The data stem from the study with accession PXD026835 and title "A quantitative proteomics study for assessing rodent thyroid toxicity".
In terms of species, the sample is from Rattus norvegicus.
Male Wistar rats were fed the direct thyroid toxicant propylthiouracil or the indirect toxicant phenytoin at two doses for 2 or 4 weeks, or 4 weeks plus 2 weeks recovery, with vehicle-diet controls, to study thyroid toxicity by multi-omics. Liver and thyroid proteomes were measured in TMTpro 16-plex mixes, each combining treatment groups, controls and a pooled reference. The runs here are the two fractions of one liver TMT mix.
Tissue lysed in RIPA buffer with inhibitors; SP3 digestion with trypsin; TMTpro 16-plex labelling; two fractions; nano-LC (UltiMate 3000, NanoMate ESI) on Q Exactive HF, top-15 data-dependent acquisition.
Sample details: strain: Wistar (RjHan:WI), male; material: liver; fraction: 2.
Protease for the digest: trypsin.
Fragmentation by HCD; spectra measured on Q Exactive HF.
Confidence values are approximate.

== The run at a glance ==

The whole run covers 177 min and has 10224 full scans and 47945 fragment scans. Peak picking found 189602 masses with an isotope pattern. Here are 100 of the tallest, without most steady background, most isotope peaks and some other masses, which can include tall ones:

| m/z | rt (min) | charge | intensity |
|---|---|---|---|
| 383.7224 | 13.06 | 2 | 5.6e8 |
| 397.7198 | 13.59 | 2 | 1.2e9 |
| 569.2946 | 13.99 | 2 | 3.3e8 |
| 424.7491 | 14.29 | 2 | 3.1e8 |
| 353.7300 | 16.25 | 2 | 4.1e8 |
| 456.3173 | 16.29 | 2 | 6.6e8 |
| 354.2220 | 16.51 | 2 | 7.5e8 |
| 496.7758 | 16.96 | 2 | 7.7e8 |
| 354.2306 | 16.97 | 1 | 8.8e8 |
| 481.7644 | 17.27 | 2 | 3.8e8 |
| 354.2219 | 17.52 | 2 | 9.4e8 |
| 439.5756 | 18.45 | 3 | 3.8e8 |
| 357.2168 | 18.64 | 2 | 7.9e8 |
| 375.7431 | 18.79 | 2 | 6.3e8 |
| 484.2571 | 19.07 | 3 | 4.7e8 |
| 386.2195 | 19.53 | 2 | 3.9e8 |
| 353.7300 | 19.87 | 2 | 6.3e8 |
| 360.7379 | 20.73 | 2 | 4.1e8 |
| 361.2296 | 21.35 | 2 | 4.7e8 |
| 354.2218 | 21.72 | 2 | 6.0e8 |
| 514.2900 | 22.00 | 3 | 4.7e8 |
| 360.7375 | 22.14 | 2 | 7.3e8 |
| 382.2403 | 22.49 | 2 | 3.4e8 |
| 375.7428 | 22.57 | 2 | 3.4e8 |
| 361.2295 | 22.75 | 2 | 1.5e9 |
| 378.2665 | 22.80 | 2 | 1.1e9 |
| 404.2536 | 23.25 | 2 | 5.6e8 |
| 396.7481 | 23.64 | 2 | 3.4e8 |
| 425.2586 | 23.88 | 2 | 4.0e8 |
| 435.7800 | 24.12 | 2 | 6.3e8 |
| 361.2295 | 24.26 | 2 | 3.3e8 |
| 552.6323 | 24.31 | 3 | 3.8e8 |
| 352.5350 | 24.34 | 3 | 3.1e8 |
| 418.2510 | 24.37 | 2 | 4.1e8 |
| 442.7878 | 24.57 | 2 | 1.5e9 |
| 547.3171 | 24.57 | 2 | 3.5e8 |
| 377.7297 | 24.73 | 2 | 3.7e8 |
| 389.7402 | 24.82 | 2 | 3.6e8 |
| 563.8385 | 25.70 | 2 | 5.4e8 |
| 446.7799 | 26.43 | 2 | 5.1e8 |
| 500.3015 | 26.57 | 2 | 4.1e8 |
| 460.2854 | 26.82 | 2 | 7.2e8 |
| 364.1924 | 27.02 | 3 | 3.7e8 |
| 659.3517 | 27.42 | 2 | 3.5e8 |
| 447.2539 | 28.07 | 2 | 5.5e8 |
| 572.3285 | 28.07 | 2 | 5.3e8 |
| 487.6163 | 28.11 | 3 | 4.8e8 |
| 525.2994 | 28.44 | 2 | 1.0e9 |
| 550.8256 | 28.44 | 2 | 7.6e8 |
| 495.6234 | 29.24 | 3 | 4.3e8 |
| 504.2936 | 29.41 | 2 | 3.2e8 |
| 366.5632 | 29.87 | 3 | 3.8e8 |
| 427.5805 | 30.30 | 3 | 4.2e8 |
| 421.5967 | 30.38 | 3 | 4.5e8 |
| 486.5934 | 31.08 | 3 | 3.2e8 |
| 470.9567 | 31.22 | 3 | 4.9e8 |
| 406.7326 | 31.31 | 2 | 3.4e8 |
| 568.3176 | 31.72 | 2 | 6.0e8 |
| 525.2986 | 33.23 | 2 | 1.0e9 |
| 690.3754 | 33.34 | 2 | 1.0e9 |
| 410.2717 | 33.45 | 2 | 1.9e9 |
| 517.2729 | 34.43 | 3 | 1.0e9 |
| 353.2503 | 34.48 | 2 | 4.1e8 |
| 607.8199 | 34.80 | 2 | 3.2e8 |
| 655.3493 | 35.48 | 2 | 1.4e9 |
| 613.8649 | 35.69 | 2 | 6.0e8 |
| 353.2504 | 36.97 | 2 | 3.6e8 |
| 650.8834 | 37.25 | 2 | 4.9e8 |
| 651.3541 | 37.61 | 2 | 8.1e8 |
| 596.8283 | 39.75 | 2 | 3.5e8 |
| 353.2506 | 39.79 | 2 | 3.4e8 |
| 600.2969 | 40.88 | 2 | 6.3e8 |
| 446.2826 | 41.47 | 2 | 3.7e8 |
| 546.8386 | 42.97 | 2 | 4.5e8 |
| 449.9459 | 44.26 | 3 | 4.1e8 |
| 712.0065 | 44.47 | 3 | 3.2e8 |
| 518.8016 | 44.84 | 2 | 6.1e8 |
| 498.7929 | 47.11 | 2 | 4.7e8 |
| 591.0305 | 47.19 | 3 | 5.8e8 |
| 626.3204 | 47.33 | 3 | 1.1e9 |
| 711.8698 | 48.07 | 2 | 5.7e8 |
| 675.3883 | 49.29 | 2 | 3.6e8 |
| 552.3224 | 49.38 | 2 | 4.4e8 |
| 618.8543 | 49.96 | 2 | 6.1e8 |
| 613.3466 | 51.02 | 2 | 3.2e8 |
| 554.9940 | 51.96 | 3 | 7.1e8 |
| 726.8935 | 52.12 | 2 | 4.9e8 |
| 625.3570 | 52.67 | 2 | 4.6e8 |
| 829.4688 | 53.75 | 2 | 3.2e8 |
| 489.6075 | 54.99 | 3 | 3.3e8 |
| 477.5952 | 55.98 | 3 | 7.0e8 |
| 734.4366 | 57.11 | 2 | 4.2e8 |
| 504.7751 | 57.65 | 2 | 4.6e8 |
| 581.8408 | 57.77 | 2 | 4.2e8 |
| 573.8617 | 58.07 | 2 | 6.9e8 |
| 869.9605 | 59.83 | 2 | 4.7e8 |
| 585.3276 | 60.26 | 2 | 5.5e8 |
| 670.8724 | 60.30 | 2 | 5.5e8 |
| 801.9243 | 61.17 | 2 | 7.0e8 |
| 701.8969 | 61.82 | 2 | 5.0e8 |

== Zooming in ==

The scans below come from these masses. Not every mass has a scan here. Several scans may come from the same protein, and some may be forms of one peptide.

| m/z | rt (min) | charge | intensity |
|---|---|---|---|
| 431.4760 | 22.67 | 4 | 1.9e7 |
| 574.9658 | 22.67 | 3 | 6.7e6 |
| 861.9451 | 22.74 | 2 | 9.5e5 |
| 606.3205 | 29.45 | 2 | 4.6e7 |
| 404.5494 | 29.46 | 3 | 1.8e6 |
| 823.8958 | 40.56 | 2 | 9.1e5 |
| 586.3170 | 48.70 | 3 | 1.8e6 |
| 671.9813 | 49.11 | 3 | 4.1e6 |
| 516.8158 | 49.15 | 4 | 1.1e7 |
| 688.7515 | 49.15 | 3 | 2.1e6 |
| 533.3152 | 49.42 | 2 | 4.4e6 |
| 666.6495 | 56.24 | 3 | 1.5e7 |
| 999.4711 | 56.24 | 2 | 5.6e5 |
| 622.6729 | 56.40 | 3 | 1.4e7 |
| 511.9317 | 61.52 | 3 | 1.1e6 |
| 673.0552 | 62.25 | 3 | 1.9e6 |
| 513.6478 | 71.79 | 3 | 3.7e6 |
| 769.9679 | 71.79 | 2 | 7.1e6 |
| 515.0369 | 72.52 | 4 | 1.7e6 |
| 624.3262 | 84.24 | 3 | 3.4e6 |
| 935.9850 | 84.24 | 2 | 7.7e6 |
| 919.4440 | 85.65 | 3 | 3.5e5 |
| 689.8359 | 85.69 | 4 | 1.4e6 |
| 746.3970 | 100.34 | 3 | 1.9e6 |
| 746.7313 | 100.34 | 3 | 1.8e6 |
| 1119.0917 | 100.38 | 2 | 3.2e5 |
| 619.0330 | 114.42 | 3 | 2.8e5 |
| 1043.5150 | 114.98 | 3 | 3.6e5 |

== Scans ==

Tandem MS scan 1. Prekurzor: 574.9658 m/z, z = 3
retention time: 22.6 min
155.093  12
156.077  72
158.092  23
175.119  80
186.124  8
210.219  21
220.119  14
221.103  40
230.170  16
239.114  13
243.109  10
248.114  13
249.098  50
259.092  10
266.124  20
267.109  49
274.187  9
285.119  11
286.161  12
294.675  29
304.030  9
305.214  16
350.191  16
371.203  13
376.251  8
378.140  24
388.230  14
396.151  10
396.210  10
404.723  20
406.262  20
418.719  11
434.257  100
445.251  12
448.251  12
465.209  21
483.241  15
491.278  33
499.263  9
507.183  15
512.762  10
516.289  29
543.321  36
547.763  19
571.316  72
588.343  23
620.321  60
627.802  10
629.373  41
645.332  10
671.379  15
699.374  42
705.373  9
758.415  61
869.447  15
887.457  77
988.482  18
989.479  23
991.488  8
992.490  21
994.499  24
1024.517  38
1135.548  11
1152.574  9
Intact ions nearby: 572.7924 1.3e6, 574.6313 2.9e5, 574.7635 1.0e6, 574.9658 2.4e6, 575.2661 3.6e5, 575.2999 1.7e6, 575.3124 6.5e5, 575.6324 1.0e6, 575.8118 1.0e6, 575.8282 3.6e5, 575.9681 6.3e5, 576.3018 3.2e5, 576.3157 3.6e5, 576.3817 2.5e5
Assignments: 175.119 = y1, 274.187 = y2, 388.230 = y3, 516.289 = y4, 629.373 = y5, 758.415 = y6, 887.457 = y7, 1024.517 = y8, 512.762 = y8^2, 1152.574 = y9, 434.257 = b1, 571.316 = b2, 286.161 = b2^2, 699.374 = b3, 350.191 = b3^2, 418.719 = b4^2, 483.241 = b5^2, 547.763 = b6^2, 158.092 = y1-NH3, 371.203 = y3-NH3, 499.263 = y4-NH3, 869.447 = y7-H2O, 1135.548 = y9-NH3, 406.262 = a1, 543.321 = a2, 671.379 = a3, 239.114 = int(HE-CO), 243.109 = int(QN), 249.098 = int(HE-H2O), 259.092 = int(EE), 266.124 = int(HQ), 267.109 = int(HE), 378.140 = int(HEE-H2O), 396.151 = int(HEE), 305.214 = whole tag
Candidate sequences:
#1 [TMTpro]-EHQHEEIQNVR (0.99)
Source protein: Atlastin-3 (Atl3, Q0ZHH6)

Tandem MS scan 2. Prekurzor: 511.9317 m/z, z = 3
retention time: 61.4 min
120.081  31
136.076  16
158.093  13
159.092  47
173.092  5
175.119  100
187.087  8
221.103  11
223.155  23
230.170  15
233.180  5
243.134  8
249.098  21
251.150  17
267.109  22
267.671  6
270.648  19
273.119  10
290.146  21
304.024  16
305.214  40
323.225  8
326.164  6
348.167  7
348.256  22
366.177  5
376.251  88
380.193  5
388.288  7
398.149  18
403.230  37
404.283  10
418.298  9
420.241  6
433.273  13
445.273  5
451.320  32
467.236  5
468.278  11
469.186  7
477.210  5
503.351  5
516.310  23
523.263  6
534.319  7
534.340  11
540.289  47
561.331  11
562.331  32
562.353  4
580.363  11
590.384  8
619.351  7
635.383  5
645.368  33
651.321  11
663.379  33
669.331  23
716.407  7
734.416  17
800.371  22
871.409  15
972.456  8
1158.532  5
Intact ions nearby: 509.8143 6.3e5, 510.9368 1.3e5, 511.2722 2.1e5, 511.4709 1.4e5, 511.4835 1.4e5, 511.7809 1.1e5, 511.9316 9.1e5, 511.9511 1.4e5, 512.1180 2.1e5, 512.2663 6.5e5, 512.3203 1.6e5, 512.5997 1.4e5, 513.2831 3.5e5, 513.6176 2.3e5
Assignments: 175.119 = y1, 290.146 = y2, 403.230 = y3, 540.289 = y4, 270.648 = y4^2, 669.331 = y5, 800.371 = y6, 871.409 = y7, 972.456 = y8, 1158.532 = y9, 376.251 = b1, 562.331 = b2, 663.379 = b3, 734.416 = b4, 158.093 = y1-NH3, 273.119 = y2-NH3, 523.263 = y4-NH3, 651.321 = y5-H2O, 326.164 = y5-H2O^2, 645.368 = b3-H2O, 716.407 = b4-H2O, 348.256 = a1, 534.340 = a2, 635.383 = a3, 173.092 = int(TA), 223.155 = int(HI-CO), 249.098 = int(EH-H2O), 251.150 = int(HI), 267.109 = int(EH), 366.177 = int(HID), 380.193 = int(EHI), 398.149 = int(MEH), 469.186 = int(AMEH), 159.092 = immonium W, 305.214 = whole tag
Candidate sequences:
#1 [TMTpro]-AWTAMEHIDR (0.99)
Source protein: Phytanoyl-CoA dioxygenase, peroxisomal (Phyh, P57093)

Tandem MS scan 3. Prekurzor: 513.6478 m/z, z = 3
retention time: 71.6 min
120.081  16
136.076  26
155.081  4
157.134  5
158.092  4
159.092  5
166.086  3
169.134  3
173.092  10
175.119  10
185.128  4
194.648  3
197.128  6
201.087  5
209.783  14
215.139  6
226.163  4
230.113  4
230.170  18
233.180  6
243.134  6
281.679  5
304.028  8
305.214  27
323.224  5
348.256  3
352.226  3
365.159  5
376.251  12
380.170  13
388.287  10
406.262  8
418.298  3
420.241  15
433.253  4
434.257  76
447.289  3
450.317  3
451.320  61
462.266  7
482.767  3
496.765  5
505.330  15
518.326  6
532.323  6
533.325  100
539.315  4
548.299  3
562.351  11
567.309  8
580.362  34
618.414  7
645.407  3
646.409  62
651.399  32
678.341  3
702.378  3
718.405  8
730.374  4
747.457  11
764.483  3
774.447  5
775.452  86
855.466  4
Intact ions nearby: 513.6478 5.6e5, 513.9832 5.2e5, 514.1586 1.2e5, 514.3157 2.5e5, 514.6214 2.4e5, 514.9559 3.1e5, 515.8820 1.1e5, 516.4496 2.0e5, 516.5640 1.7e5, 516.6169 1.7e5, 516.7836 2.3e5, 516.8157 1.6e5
Assignments: 451.320 = y1, 226.163 = y1^2, 580.362 = y2, 651.399 = y3, 764.483 = y4, 434.257 = b1, 533.325 = b2, 646.409 = b3, 775.452 = b4, 562.351 = y2-H2O, 281.679 = y2-H2O^2, 747.457 = y4-NH3, 406.262 = a1, 505.330 = a2, 618.414 = a3, 157.134 = int(IA-CO), 173.092 = int(AE-CO), 185.128 = int(IA), 201.087 = int(AE), 215.139 = int(IE-CO), 243.134 = int(IE), 305.214 = whole tag
Candidate sequences:
#1 [TMTpro]-EVIEIAEK[TMTpro] (0.99)
Source protein: Phytanoyl-CoA dioxygenase, peroxisomal (Phyh, P57093)

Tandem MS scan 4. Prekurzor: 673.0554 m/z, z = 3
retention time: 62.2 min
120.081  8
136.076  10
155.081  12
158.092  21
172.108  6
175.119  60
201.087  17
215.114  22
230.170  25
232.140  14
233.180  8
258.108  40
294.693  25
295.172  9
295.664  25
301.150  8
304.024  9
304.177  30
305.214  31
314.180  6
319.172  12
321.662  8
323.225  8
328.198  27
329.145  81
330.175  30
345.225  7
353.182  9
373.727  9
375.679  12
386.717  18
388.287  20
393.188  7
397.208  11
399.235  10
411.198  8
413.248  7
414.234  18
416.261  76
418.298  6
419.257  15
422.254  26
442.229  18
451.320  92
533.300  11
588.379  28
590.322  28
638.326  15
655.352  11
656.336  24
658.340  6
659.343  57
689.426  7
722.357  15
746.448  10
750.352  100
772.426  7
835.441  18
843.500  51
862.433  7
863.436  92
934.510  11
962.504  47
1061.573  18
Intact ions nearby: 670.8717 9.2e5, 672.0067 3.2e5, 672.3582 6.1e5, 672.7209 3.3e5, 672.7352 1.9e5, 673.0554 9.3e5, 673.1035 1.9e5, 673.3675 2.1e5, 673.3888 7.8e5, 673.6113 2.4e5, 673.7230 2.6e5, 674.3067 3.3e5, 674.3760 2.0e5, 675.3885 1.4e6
Assignments: 451.320 = y1, 588.379 = y2, 294.693 = y2^2, 689.426 = y3, 746.448 = y4, 373.727 = y4^2, 843.500 = y5, 422.254 = y5^2, 419.257 = b1, 533.300 = b2, 590.322 = b3, 750.352 = b4, 863.436 = b5, 962.504 = b6, 1061.573 = b7, 413.248 = y5-H2O^2, 722.357 = a4, 835.441 = a5, 934.510 = a6, 393.188 = int(PGTH), 305.214 = whole tag
Candidate sequences:
#1 [TMTpro]-NNGC[Carbamidomethyl]LVVLPGTHK[TMTpro] (0.99)
Source protein: Phytanoyl-CoA dioxygenase, peroxisomal (Phyh, P57093)

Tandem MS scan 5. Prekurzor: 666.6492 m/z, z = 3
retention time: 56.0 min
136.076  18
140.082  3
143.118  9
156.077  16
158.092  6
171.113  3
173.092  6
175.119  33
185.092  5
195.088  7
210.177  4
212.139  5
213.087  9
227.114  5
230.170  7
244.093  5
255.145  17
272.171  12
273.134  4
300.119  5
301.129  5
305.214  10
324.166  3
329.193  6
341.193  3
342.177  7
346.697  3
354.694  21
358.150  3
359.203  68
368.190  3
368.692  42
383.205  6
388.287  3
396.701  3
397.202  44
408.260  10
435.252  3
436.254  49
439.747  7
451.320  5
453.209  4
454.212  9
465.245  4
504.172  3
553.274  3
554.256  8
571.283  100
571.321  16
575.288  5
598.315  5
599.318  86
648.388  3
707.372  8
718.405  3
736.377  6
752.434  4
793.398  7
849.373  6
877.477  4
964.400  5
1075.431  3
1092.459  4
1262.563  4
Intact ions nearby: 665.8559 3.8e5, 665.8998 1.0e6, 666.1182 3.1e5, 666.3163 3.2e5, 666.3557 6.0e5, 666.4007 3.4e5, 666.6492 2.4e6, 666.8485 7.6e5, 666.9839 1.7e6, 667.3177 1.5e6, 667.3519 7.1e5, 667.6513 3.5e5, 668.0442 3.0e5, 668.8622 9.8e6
Assignments: 175.119 = y1, 272.171 = y2, 359.203 = y3, 571.283 = y5, 849.373 = y7, 964.400 = y8, 1092.459 = y9, 1262.563 = y11, 436.254 = b1, 599.318 = b2, 736.377 = b3, 368.692 = b3^2, 793.398 = b4, 397.202 = b4^2, 575.288 = b7^2, 158.092 = y1-NH3, 255.145 = y2-NH3, 341.193 = y3-H2O, 342.177 = y3-NH3, 553.274 = y5-H2O, 554.256 = y5-NH3, 1075.431 = y9-NH3, 408.260 = a1, 571.321 = a2, 143.118 = int(GI-CO), 171.113 = int(GI), 185.092 = int(SP), 195.088 = int(HG), 213.087 = int(DP), 244.093 = int(QD), 273.134 = int(YH-CO), 300.119 = int(PDS), 301.129 = int(YH), 358.150 = int(YHG), 136.076 = immonium Y, 305.214 = whole tag
Candidate sequences:
#1 [TMTpro]-MYHGIQDYDPDSPR (0.99)
Source protein: Phytanoyl-CoA dioxygenase, peroxisomal (Phyh, P57093)

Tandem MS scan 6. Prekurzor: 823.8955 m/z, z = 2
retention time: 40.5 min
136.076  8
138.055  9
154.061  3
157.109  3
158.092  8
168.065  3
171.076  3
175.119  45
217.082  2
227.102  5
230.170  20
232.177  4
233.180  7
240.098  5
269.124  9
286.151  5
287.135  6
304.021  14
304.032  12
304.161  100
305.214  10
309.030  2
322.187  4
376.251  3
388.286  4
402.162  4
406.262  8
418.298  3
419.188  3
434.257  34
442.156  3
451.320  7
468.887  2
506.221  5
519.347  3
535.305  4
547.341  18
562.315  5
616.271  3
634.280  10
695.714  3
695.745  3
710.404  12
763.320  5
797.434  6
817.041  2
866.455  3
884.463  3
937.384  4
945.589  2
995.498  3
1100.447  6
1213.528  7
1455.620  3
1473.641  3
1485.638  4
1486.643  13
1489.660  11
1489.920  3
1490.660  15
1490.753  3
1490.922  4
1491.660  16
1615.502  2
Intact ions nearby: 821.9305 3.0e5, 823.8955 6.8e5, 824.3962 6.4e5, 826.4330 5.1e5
Assignments: 175.119 = y1, 304.161 = y2, 419.188 = y3, 506.221 = y4, 634.280 = y5, 763.320 = y6, 937.384 = y8, 1100.447 = y9, 1213.528 = y10, 434.257 = b1, 547.341 = b2, 710.404 = b3, 797.434 = b4, 884.463 = b5, 157.109 = y1-H2O, 158.092 = y1-NH3, 286.151 = y2-H2O, 287.135 = y2-NH3, 402.162 = y3-NH3, 616.271 = y5-H2O, 866.455 = b5-H2O, 995.498 = b6-H2O, 406.262 = a1, 519.347 = a2, 217.082 = int(SE), 136.076 = immonium Y, 305.214 = whole tag
Candidate sequences:
#1 [TMTpro]-EIYSSEQSDER (0.99)
Source protein: Transferrin receptor protein 2 (Tfr2, B2GUY2)

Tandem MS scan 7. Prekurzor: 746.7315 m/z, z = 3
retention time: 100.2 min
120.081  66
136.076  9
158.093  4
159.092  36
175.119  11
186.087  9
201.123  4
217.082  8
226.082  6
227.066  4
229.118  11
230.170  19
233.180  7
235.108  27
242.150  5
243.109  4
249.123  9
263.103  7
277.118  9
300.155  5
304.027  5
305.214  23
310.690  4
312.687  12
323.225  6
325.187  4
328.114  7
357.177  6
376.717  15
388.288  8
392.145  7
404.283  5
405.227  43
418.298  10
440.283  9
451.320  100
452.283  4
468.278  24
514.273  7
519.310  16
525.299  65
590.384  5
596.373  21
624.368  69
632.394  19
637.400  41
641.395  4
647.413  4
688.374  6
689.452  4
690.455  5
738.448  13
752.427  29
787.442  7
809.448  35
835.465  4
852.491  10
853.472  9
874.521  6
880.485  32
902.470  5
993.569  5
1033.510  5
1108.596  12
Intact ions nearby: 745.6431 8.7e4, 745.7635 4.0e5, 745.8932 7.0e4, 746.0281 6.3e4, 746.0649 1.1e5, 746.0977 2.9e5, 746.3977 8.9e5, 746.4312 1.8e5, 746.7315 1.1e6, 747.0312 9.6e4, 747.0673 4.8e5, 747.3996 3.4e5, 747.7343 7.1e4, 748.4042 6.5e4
Assignments: 451.320 = y1, 637.400 = y2, 738.448 = y3, 853.472 = y4, 468.278 = b1, 525.299 = b2, 624.368 = b3, 752.427 = b4, 809.448 = b5, 880.485 = b6, 993.569 = b7, 1108.596 = b8, 310.690 = y2-NH3^2, 835.465 = y4-H2O, 440.283 = a1, 596.373 = a3, 852.491 = a6, 158.093 = int(QG-CO), 186.087 = int(QG), 201.123 = int(LD-CO), 217.082 = int(DT), 229.118 = int(LD), 235.108 = int(DF-CO), 242.150 = int(GAL), 249.123 = int(FE-CO), 263.103 = int(DF), 277.118 = int(FE), 300.155 = int(ALD), 357.177 = int(GALD), 392.145 = int(DFE), 120.081 = immonium F, 136.076 = immonium Y, 159.092 = immonium W, 305.214 = whole tag
Candidate sequences:
#1 [TMTpro]-YGVQGALDFEDTWK[TMTpro] isolated at M+1 (0.99)
Source protein: Phytanoyl-CoA dioxygenase, peroxisomal (Phyh, P57093)

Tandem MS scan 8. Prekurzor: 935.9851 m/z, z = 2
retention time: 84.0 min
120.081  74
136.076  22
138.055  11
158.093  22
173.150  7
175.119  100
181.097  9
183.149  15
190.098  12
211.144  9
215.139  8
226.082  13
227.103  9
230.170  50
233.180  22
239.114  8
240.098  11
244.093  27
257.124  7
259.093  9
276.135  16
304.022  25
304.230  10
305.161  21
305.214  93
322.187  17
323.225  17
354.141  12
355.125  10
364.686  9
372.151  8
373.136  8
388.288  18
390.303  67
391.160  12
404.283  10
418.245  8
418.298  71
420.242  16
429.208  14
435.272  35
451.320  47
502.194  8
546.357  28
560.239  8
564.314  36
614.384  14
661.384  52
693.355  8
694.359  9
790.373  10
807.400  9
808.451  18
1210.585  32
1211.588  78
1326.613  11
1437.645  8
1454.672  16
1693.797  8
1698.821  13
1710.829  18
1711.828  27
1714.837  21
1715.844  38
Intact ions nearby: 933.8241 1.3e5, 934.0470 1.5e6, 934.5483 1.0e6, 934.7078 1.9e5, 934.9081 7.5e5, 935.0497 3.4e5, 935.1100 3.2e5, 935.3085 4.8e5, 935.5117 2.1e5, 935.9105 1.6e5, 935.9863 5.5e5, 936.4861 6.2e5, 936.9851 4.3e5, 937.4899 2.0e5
Assignments: 175.119 = y1, 322.187 = y2, 435.272 = y3, 564.314 = y4, 693.355 = y5, 807.400 = y6, 1210.585 = y9, 418.298 = b1, 546.357 = b2, 661.384 = b3, 808.451 = b4, 158.093 = y1-NH3, 305.161 = y2-NH3, 418.245 = y3-NH3, 790.373 = y6-NH3, 390.303 = a1, 244.093 = int(QD), 257.124 = int(QQ), 259.093 = int(EE), 276.135 = int(FQ), 354.141 = int(QNE-H2O), 355.125 = int(NEE-H2O), 372.151 = int(QNE), 373.136 = int(NEE), 391.160 = int(QDF), 120.081 = immonium F, 305.214 = whole tag
Candidate sequences:
#1 [TMTpro]-IQDFQQNEELFR (0.99)
Source protein: Phytanoyl-CoA dioxygenase, peroxisomal (Phyh, P57093)

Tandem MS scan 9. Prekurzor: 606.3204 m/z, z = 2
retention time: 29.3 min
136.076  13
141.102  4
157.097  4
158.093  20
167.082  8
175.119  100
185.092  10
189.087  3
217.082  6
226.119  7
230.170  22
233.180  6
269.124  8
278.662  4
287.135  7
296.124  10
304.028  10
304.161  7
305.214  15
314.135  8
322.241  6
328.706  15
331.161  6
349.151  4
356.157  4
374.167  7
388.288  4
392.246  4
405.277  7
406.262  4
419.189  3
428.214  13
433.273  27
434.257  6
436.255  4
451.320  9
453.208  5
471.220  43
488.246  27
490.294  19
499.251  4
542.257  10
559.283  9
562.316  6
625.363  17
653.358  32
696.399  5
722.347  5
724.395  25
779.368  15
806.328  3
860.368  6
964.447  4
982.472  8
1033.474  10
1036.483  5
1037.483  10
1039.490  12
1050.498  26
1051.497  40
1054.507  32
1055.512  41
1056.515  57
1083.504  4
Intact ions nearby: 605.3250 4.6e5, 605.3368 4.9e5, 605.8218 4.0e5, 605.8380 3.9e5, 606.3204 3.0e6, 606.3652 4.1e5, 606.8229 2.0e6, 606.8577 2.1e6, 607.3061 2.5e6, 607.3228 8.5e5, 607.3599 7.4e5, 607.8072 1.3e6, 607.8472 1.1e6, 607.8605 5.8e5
Assignments: 175.119 = y1, 304.161 = y2, 488.246 = y4, 559.283 = y5, 722.347 = y6, 779.368 = y7, 433.273 = b1, 490.294 = b2, 653.358 = b3, 724.395 = b4, 158.093 = y1-NH3, 287.135 = y2-NH3, 374.167 = y3-NH3, 471.220 = y4-NH3, 542.257 = y5-NH3, 405.277 = a1, 625.363 = a3, 696.399 = a4, 157.097 = int(PS-CO), 167.082 = int(PS-H2O), 185.092 = int(PS), 189.087 = int(SE-CO), 217.082 = int(SE), 296.124 = int(PSE-H2O), 314.135 = int(PSE), 136.076 = immonium Y, 305.214 = whole tag
Candidate sequences:
#1 [TMTpro]-QGYAPSER (0.99)
Source protein: Phytanoyl-CoA dioxygenase, peroxisomal (Phyh, P57093)

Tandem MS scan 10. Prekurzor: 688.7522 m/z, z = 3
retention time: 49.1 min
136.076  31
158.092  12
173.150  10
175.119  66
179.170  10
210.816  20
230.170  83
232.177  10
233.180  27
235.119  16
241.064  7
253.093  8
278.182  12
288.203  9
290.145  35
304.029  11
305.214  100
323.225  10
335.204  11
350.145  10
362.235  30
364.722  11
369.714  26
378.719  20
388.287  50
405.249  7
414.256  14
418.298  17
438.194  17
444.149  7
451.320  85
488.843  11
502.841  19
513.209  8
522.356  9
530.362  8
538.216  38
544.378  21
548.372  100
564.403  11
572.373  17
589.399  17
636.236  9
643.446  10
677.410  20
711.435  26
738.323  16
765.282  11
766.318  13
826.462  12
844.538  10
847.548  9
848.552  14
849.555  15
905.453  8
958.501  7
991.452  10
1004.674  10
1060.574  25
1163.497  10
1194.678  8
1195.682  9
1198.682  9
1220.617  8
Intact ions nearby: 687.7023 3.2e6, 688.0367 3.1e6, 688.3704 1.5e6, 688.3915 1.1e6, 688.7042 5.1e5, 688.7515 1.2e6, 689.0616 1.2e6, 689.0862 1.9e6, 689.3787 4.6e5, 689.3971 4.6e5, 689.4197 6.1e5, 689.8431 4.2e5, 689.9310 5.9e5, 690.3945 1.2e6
Assignments: 451.320 = y1, 548.372 = y2, 711.435 = y3, 826.462 = y4, 1060.574 = y6, 362.235 = b1, 572.373 = b3, 1004.674 = b4, 502.841 = b4^2, 677.410 = b7^2, 530.362 = y2-H2O, 544.378 = a3, 350.145 = int(PHD), 513.209 = int(PHDY), 643.446 = int(PLK[TMTpro]), 136.076 = immonium Y, 305.214 = whole tag
Candidate sequences:
#1 [TMTpro]-GPLK[TMTpro]PHDYPK[TMTpro] (0.99)
Source protein: Phytanoyl-CoA dioxygenase, peroxisomal (Phyh, P57093)

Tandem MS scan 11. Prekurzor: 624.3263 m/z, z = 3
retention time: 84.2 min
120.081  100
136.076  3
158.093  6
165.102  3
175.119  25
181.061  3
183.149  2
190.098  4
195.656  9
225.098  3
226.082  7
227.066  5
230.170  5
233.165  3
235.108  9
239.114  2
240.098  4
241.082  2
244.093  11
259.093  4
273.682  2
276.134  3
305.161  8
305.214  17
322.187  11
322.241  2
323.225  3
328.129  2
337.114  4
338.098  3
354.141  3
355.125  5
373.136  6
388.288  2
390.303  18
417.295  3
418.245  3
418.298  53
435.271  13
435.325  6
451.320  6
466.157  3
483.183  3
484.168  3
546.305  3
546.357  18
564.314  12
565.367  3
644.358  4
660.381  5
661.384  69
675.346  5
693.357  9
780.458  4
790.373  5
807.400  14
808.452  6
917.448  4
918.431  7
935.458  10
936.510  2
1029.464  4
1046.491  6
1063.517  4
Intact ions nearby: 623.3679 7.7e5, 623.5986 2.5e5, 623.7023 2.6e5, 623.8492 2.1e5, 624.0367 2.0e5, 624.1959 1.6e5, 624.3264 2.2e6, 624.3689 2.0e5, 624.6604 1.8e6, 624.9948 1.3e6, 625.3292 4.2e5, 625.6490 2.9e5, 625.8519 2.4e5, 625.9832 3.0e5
The same neutral mass as scan 8, at another charge and at about the same time. The peaks in common include scan 8's b3, b4, y1, y2, y3, y4, y5 and y6.
Assignments: 175.119 = y1, 322.187 = y2, 435.271 = y3, 564.314 = y4, 693.357 = y5, 807.400 = y6, 935.458 = y7, 1063.517 = y8, 418.298 = b1, 546.357 = b2, 661.384 = b3, 808.452 = b4, 936.510 = b5, 158.093 = y1-NH3, 305.161 = y2-NH3, 418.245 = y3-NH3, 546.305 = y4-H2O, 675.346 = y5-H2O, 790.373 = y6-NH3, 917.448 = y7-H2O, 918.431 = y7-NH3, 1046.491 = y8-NH3, 644.358 = b3-NH3, 390.303 = a1, 780.458 = a4, 241.082 = int(EE-H2O), 244.093 = int(QD), 259.093 = int(EE), 276.134 = int(FQ), 355.125 = int(NEE-H2O), 373.136 = int(NEE), 120.081 = immonium F, 305.214 = whole tag
Candidate sequences:
#1 [TMTpro]-IQDFQQNEELFR (0.99)
Source protein: Phytanoyl-CoA dioxygenase, peroxisomal (Phyh, P57093)

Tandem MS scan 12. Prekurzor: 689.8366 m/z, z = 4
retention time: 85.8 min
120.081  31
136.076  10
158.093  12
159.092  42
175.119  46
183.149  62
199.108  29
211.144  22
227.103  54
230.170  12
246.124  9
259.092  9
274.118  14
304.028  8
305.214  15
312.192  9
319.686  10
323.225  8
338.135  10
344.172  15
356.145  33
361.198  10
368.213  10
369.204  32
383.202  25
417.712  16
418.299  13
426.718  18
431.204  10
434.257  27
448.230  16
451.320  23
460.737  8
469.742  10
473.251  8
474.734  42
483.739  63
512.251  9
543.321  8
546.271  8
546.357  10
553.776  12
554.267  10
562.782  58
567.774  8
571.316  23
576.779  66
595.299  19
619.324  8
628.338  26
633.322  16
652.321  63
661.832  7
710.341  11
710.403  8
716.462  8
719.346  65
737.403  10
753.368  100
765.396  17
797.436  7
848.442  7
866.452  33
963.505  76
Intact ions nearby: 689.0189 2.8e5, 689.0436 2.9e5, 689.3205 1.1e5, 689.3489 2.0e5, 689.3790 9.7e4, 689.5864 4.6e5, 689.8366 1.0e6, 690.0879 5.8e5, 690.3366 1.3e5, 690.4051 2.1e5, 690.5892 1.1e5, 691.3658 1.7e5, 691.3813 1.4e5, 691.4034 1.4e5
Assignments: 175.119 = y1, 361.198 = y2, 448.230 = y3, 595.299 = y4, 652.321 = y5, 753.368 = y6, 866.452 = y7, 963.505 = y8, 434.257 = b1, 571.316 = b2, 628.338 = b3, 765.396 = b4, 383.202 = b4^2, 426.718 = b5^2, 483.739 = b6^2, 576.779 = b7^2, 633.322 = b8^2, 661.832 = b9^2, 719.346 = b10^2, 512.251 = b11^3, 158.093 = y1-NH3, 344.172 = y2-NH3, 431.204 = y3-NH3, 848.442 = y7-H2O, 473.251 = y8-H2O^2, 417.712 = b5-H2O^2, 474.734 = b6-H2O^2, 567.774 = b7-H2O^2, 710.341 = b10-H2O^2, 543.321 = a2, 737.403 = a4, 183.149 = int(PL-CO), 199.108 = int(PE-CO), 211.144 = int(PL), 227.103 = int(PE), 246.124 = int(SW-CO), 259.092 = int(EE), 274.118 = int(SW), 312.192 = int(PLT), 338.135 = int(PEE-H2O), 356.145 = int(PEE), 120.081 = immonium F, 159.092 = immonium W, 305.214 = whole tag
Candidate sequences:
#1 [TMTpro]-EHGHSNWLGDPEEPLTGFSWR isolated at M+1 (0.99)
Source protein: Atlastin-3 (Atl3, Q0ZHH6)

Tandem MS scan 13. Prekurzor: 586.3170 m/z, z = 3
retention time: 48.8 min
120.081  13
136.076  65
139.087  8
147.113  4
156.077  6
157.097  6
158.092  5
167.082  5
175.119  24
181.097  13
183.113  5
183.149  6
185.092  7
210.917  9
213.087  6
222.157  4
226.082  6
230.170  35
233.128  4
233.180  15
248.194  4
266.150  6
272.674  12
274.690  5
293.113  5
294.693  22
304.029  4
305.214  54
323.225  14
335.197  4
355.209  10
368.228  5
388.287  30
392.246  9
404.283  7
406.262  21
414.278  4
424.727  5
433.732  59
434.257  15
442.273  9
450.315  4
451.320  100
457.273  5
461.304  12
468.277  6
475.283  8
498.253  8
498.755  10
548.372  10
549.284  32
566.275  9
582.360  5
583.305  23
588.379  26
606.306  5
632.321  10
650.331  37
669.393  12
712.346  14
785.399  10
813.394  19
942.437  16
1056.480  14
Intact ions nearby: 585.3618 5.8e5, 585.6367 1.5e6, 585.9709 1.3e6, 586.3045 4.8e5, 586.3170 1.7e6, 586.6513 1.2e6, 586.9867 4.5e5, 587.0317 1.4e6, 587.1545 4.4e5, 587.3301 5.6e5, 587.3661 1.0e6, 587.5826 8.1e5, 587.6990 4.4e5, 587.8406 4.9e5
Assignments: 451.320 = y1, 588.379 = y2, 294.693 = y2^2, 434.257 = b1, 549.284 = b2, 650.331 = b3, 813.394 = b4, 942.437 = b5, 1056.480 = b6, 632.321 = b3-H2O, 406.262 = a1, 785.399 = a4, 136.076 = immonium Y, 305.214 = whole tag
Candidate sequences:
#1 [TMTpro]-EDTYENLHK[TMTpro] (0.99)
Source protein: Transferrin receptor protein 2 (Tfr2, B2GUY2)

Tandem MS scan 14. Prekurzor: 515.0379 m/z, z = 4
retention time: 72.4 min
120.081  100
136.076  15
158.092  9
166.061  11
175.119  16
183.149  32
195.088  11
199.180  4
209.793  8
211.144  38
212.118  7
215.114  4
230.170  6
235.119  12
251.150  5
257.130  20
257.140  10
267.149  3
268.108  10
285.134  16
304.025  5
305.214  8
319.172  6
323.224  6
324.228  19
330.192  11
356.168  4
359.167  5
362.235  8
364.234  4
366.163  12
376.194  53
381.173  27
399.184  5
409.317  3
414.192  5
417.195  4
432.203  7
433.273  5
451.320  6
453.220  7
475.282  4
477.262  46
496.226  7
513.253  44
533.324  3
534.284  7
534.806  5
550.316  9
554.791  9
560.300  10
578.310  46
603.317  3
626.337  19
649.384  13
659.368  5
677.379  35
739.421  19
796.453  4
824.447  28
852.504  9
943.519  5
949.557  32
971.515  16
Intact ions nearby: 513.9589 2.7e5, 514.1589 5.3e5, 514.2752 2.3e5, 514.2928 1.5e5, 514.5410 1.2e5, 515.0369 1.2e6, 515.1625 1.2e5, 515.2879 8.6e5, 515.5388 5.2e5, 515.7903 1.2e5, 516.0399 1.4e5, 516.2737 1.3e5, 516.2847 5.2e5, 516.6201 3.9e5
Assignments: 175.119 = y1, 319.172 = y3, 376.194 = y4, 513.253 = y5, 257.130 = y5^2, 626.337 = y6, 739.421 = y7, 852.504 = y8, 949.557 = y9, 475.282 = y9^2, 362.235 = b1, 477.262 = b2, 578.310 = b3, 677.379 = b4, 824.447 = b5, 971.515 = b6, 554.791 = b7^2, 603.317 = b8^2, 158.092 = y1-NH3, 215.114 = y2-NH3, 359.167 = y4-NH3, 496.226 = y5-NH3, 534.806 = y10-H2O^2, 560.300 = b3-H2O, 659.368 = b4-H2O, 550.316 = a3, 649.384 = a4, 796.453 = a5, 943.519 = a6, 183.149 = int(PL-CO), 195.088 = int(HG), 211.144 = int(PL), 235.119 = int(HP), 251.150 = int(IH), 257.140 = int(FH-CO), 285.134 = int(FH), 324.228 = int(PLL), 364.234 = int(LIH), 432.203 = int(FFH), 120.081 = immonium F, 305.214 = whole tag
Candidate sequences:
#1 [TMTpro]-GDTVFFHPLLIHGSGR (0.99)
Source protein: Phytanoyl-CoA dioxygenase, peroxisomal (Phyh, P57093)

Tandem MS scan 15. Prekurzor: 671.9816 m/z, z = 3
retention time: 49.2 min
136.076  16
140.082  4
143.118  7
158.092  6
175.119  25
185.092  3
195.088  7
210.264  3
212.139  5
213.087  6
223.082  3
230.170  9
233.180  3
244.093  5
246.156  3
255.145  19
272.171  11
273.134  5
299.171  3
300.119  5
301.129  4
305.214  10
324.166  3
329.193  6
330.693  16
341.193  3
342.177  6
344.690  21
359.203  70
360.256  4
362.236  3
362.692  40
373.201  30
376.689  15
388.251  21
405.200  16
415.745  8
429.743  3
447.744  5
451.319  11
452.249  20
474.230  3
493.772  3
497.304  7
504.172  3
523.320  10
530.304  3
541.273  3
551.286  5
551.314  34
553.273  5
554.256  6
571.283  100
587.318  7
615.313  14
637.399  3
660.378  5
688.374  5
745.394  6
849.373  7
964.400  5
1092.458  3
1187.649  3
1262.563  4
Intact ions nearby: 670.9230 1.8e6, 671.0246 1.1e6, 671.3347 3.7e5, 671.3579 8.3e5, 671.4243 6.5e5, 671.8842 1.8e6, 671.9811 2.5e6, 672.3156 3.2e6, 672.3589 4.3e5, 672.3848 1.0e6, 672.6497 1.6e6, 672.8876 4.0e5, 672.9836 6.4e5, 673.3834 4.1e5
Relative to scan 5, this peptide measures about 16.00 Da heavier. The peaks in common include scan 5's y1, y2, y3, y5, y7, y8, y9 and y11. Shifted by that mass, divided by the ion's charge: scan 5's b1 to 452.249, b2 to 615.313, b3^2 to 376.689, b4^2 to 405.200.
Assignments: 175.119 = y1, 272.171 = y2, 359.203 = y3, 474.230 = y4, 571.283 = y5, 849.373 = y7, 964.400 = y8, 1092.458 = y9, 1262.563 = y11, 452.249 = b1, 615.313 = b2, 376.689 = b3^2, 405.200 = b4^2, 158.092 = y1-NH3, 255.145 = y2-NH3, 341.193 = y3-H2O, 342.177 = y3-NH3, 553.273 = y5-H2O, 554.256 = y5-NH3, 551.314 = b2-CH4SO, 688.374 = b3-CH4SO, 745.394 = b4-CH4SO, 587.318 = a2, 185.092 = int(SP), 195.088 = int(HG), 213.087 = int(DP), 244.093 = int(QD), 273.134 = int(YH-CO), 299.171 = int(GIQ), 300.119 = int(PDS), 301.129 = int(YH), 136.076 = immonium Y, 305.214 = whole tag
Candidate sequences:
#1 [TMTpro]-M[Oxidation]YHGIQDYDPDSPR (0.99)
Source protein: Phytanoyl-CoA dioxygenase, peroxisomal (Phyh, P57093)

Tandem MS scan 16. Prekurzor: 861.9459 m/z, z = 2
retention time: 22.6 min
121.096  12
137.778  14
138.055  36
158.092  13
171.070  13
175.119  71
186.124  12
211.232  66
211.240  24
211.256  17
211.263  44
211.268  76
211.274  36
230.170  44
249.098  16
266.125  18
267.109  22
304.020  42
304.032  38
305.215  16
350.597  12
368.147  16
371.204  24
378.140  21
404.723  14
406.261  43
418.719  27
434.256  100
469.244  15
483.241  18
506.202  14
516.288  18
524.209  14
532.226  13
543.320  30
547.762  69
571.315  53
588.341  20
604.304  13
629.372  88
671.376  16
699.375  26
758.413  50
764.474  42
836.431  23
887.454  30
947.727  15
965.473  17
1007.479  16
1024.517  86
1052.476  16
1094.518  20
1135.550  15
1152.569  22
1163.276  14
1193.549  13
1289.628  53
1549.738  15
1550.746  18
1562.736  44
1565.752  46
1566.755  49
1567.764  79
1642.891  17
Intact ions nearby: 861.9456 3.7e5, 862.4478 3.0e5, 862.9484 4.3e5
Same neutral mass as scan 1, at another charge and at about the same time. Shared peaks include scan 1's b6^2, y1, y4, y5, y6, y7, y8 and y9.
Assignments: 175.119 = y1, 516.288 = y4, 629.372 = y5, 758.413 = y6, 887.454 = y7, 1024.517 = y8, 1152.569 = y9, 1289.628 = y10, 434.256 = b1, 571.315 = b2, 699.375 = b3, 836.431 = b4, 965.473 = b5, 483.241 = b5^2, 1094.518 = b6, 547.762 = b6^2, 604.304 = b7^2, 158.092 = y1-NH3, 371.204 = y3-NH3, 1007.479 = y8-NH3, 1135.550 = y9-NH3, 406.261 = a1, 543.320 = a2, 671.376 = a3, 249.098 = int(HE-H2O), 266.125 = int(HQ), 267.109 = int(HE), 524.209 = int(QHEE), 532.226 = int(HQHE), 305.215 = whole tag
Candidate sequences:
#1 [TMTpro]-EHQHEEIQNVR (0.99)
Source protein: Atlastin-3 (Atl3, Q0ZHH6)

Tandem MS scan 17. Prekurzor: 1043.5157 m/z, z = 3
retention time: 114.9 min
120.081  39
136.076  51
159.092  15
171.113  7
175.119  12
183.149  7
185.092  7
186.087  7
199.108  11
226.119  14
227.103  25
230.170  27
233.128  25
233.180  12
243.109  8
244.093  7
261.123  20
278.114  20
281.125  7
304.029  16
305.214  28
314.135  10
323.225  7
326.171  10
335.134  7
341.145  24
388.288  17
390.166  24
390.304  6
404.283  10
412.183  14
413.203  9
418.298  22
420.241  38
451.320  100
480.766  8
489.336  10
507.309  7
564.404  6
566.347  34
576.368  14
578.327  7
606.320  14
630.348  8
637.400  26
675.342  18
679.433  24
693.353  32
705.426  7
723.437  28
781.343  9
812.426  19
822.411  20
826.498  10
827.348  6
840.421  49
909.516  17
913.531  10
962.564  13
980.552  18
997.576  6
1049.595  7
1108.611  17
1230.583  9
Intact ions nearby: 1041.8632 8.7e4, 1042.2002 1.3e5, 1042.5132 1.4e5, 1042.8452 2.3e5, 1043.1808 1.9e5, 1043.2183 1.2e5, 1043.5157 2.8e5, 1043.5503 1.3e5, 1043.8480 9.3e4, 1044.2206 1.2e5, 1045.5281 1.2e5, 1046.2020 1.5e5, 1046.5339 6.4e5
Assignments: 451.320 = y1, 566.347 = y2, 679.433 = y3, 826.498 = y4, 913.531 = y5, 420.241 = b1, 606.320 = b2, 693.353 = b3, 840.421 = b4, 675.342 = b3-H2O, 822.411 = b4-H2O, 578.327 = a2, 812.426 = a4, 171.113 = int(GL), 186.087 = int(QG), 233.128 = int(PY-CO), 243.109 = int(QGG), 261.123 = int(PY), 278.114 = int(YN), 335.134 = int(NYG), 390.166 = int(PYE), 120.081 = immonium F, 136.076 = immonium Y, 159.092 = immonium W, 305.214 = whole tag
Candidate sequences:
#1 [TMTpro]-DWSFPYEYNYGLQGGMSFLDK[TMTpro] isolated at M+3 (0.90)
Source protein: Atlastin-3 (Atl3, Q0ZHH6)

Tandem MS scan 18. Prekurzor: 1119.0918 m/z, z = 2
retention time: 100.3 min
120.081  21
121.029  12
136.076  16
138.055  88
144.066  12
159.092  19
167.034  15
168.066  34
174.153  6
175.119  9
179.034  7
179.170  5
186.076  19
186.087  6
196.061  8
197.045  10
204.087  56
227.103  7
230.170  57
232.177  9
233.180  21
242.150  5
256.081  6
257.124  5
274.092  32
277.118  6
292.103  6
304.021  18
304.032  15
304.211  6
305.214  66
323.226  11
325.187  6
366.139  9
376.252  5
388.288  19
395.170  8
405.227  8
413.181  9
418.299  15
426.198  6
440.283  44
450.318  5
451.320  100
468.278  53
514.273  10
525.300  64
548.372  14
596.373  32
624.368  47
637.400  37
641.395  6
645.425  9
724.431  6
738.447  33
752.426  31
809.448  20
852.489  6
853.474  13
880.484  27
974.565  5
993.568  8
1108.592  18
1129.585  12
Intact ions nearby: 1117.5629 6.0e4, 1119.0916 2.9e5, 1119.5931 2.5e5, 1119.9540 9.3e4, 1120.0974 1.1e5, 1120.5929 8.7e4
Assignments: 451.320 = y1, 637.400 = y2, 738.447 = y3, 853.474 = y4, 1129.585 = y6, 468.278 = b1, 525.300 = b2, 624.368 = b3, 752.426 = b4, 809.448 = b5, 880.484 = b6, 993.568 = b7, 1108.592 = b8, 440.283 = a1, 596.373 = a3, 724.431 = a4, 852.489 = a6, 186.087 = int(QG), 242.150 = int(GAL), 257.124 = int(QGA), 277.118 = int(FE), 120.081 = immonium F, 136.076 = immonium Y, 159.092 = immonium W, 305.214 = whole tag
Candidate sequences:
#1 [TMTpro]-YGVQGALDFEDTWK[TMTpro] (0.99)
Source protein: Phytanoyl-CoA dioxygenase, peroxisomal (Phyh, P57093)

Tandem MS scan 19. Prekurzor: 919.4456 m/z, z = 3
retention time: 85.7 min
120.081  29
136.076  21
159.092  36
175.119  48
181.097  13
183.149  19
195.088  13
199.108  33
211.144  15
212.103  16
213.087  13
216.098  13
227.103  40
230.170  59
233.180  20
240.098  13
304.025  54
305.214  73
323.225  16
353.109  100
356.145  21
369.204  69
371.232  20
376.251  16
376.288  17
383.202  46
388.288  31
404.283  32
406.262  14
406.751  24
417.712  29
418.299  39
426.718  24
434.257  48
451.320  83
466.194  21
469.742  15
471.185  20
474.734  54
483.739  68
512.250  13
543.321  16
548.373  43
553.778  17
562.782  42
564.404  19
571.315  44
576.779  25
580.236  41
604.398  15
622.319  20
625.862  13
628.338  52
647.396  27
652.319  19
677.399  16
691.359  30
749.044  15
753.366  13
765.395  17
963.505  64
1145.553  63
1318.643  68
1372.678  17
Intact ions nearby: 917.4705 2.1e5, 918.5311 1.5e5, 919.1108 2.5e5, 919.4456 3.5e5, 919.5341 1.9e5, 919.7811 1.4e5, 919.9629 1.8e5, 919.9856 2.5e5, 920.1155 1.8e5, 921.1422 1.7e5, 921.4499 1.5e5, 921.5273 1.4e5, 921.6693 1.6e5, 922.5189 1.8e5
Assignments: 175.119 = y1, 652.319 = y5, 753.366 = y6, 963.505 = y8, 1318.643 = y11, 434.257 = b1, 571.315 = b2, 628.338 = b3, 765.395 = b4, 383.202 = b4^2, 426.718 = b5^2, 483.739 = b6^2, 576.779 = b7^2, 417.712 = b5-H2O^2, 474.734 = b6-H2O^2, 1145.553 = b18-H2O^2, 406.262 = a1, 543.321 = a2, 356.145 = int(PEE), 120.081 = immonium F, 159.092 = immonium W, 305.214 = whole tag
Candidate sequences:
#1 [TMTpro]-EHGHSNWLGDPEEPLTGFSWR isolated at M+1 (0.99)
Source protein: Atlastin-3 (Atl3, Q0ZHH6)

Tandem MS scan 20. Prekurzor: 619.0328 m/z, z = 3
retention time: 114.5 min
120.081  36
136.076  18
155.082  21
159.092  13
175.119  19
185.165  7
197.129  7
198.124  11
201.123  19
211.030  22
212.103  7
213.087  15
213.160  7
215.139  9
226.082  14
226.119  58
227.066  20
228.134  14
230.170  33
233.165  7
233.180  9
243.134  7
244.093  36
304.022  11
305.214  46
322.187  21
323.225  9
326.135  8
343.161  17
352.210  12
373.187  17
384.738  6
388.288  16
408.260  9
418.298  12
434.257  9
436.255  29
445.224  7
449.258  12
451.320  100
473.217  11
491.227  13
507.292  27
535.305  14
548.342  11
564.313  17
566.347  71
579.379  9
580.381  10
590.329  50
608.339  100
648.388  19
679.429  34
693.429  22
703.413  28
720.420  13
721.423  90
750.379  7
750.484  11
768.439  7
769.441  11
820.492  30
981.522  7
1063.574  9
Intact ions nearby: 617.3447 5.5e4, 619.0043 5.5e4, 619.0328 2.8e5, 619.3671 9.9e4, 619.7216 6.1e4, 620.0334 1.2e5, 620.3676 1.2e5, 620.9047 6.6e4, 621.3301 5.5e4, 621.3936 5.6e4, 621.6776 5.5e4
Assignments: 451.320 = y1, 566.347 = y2, 679.429 = y3, 436.255 = b1, 507.292 = b2, 608.339 = b3, 721.423 = b4, 820.492 = b5, 1063.574 = b7, 548.342 = y2-H2O, 590.329 = b3-H2O, 703.413 = b4-H2O, 408.260 = a1, 693.429 = a4, 185.165 = int(LV-CO), 197.129 = int(TL-H2O), 213.160 = int(LV), 215.139 = int(TL), 228.134 = int(VQ), 244.093 = int(QD), 343.161 = int(VQD), 305.214 = whole tag
Candidate sequences:
#1 [TMTpro]-MATLVQDILDK[TMTpro] (0.99)
Source protein: Transferrin receptor protein 2 (Tfr2, B2GUY2)

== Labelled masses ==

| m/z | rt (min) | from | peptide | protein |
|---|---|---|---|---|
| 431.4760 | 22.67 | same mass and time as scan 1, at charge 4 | [TMTpro]-EHQHEEIQNVR | Atl3 |
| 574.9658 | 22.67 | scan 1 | [TMTpro]-EHQHEEIQNVR | Atl3 |
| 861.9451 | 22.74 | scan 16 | [TMTpro]-EHQHEEIQNVR | Atl3 |
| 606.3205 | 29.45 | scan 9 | [TMTpro]-QGYAPSER | Phyh |
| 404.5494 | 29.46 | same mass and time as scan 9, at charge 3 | [TMTpro]-QGYAPSER | Phyh |
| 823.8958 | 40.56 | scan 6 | [TMTpro]-EIYSSEQSDER | Tfr2 |
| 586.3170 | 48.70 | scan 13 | [TMTpro]-EDTYENLHK[TMTpro] | Tfr2 |
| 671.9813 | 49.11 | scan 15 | [TMTpro]-M[Oxidation]YHGIQDYDPDSPR | Phyh |
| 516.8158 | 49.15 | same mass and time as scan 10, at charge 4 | [TMTpro]-GPLK[TMTpro]PHDYPK[TMTpro] | Phyh |
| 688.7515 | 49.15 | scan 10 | [TMTpro]-GPLK[TMTpro]PHDYPK[TMTpro] | Phyh |
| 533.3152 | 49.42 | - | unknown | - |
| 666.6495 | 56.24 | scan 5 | [TMTpro]-MYHGIQDYDPDSPR | Phyh |
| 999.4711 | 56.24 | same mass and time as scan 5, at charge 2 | [TMTpro]-MYHGIQDYDPDSPR | Phyh |
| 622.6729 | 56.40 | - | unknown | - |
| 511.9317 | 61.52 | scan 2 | [TMTpro]-AWTAMEHIDR | Phyh |
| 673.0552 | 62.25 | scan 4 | [TMTpro]-NNGC[Carbamidomethyl]LVVLPGTHK[TMTpro] | Phyh |
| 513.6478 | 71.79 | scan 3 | [TMTpro]-EVIEIAEK[TMTpro] | Phyh |
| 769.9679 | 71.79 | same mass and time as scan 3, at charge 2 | [TMTpro]-EVIEIAEK[TMTpro] | Phyh |
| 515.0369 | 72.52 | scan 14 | [TMTpro]-GDTVFFHPLLIHGSGR | Phyh |
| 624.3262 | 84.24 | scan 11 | [TMTpro]-IQDFQQNEELFR | Phyh |
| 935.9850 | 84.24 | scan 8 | [TMTpro]-IQDFQQNEELFR | Phyh |
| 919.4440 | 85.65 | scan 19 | [TMTpro]-EHGHSNWLGDPEEPLTGFSWR isolated at M+1 | Atl3 |
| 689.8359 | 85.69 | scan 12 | [TMTpro]-EHGHSNWLGDPEEPLTGFSWR isolated at M+1 | Atl3 |
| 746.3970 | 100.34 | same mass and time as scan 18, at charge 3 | [TMTpro]-YGVQGALDFEDTWK[TMTpro] | Phyh |
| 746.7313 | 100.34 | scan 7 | [TMTpro]-YGVQGALDFEDTWK[TMTpro] isolated at M+1 | Phyh |
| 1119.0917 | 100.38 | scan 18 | [TMTpro]-YGVQGALDFEDTWK[TMTpro] | Phyh |
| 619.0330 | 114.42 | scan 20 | [TMTpro]-MATLVQDILDK[TMTpro] | Tfr2 |
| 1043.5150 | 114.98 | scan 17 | [TMTpro]-DWSFPYEYNYGLQGGMSFLDK[TMTpro] isolated at M+3 | Atl3 |

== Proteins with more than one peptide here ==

- Scans 1, 12, 16, 17 and 19: 3 peptides of Atlastin-3 (Atl3, Q0ZHH6). These scans cover residues 89-109, 214-234 and 240-250 of its 541 residues.
- Scans 2, 3, 4, 5, 7, 8, 9, 10, 11, 14, 15 and 18: 9 peptides of Phytanoyl-CoA dioxygenase, peroxisomal (Phyh, P57093). These scans cover residues 109-116, 121-132, 192-224, 232-245, 253-268, 303-310 and 312-325 of its 338 residues.
- Scans 6, 13 and 20: 3 peptides of Transferrin receptor protein 2 (Tfr2, B2GUY2). These scans cover residues 167-177, 596-604 and 686-696 of its 798 residues.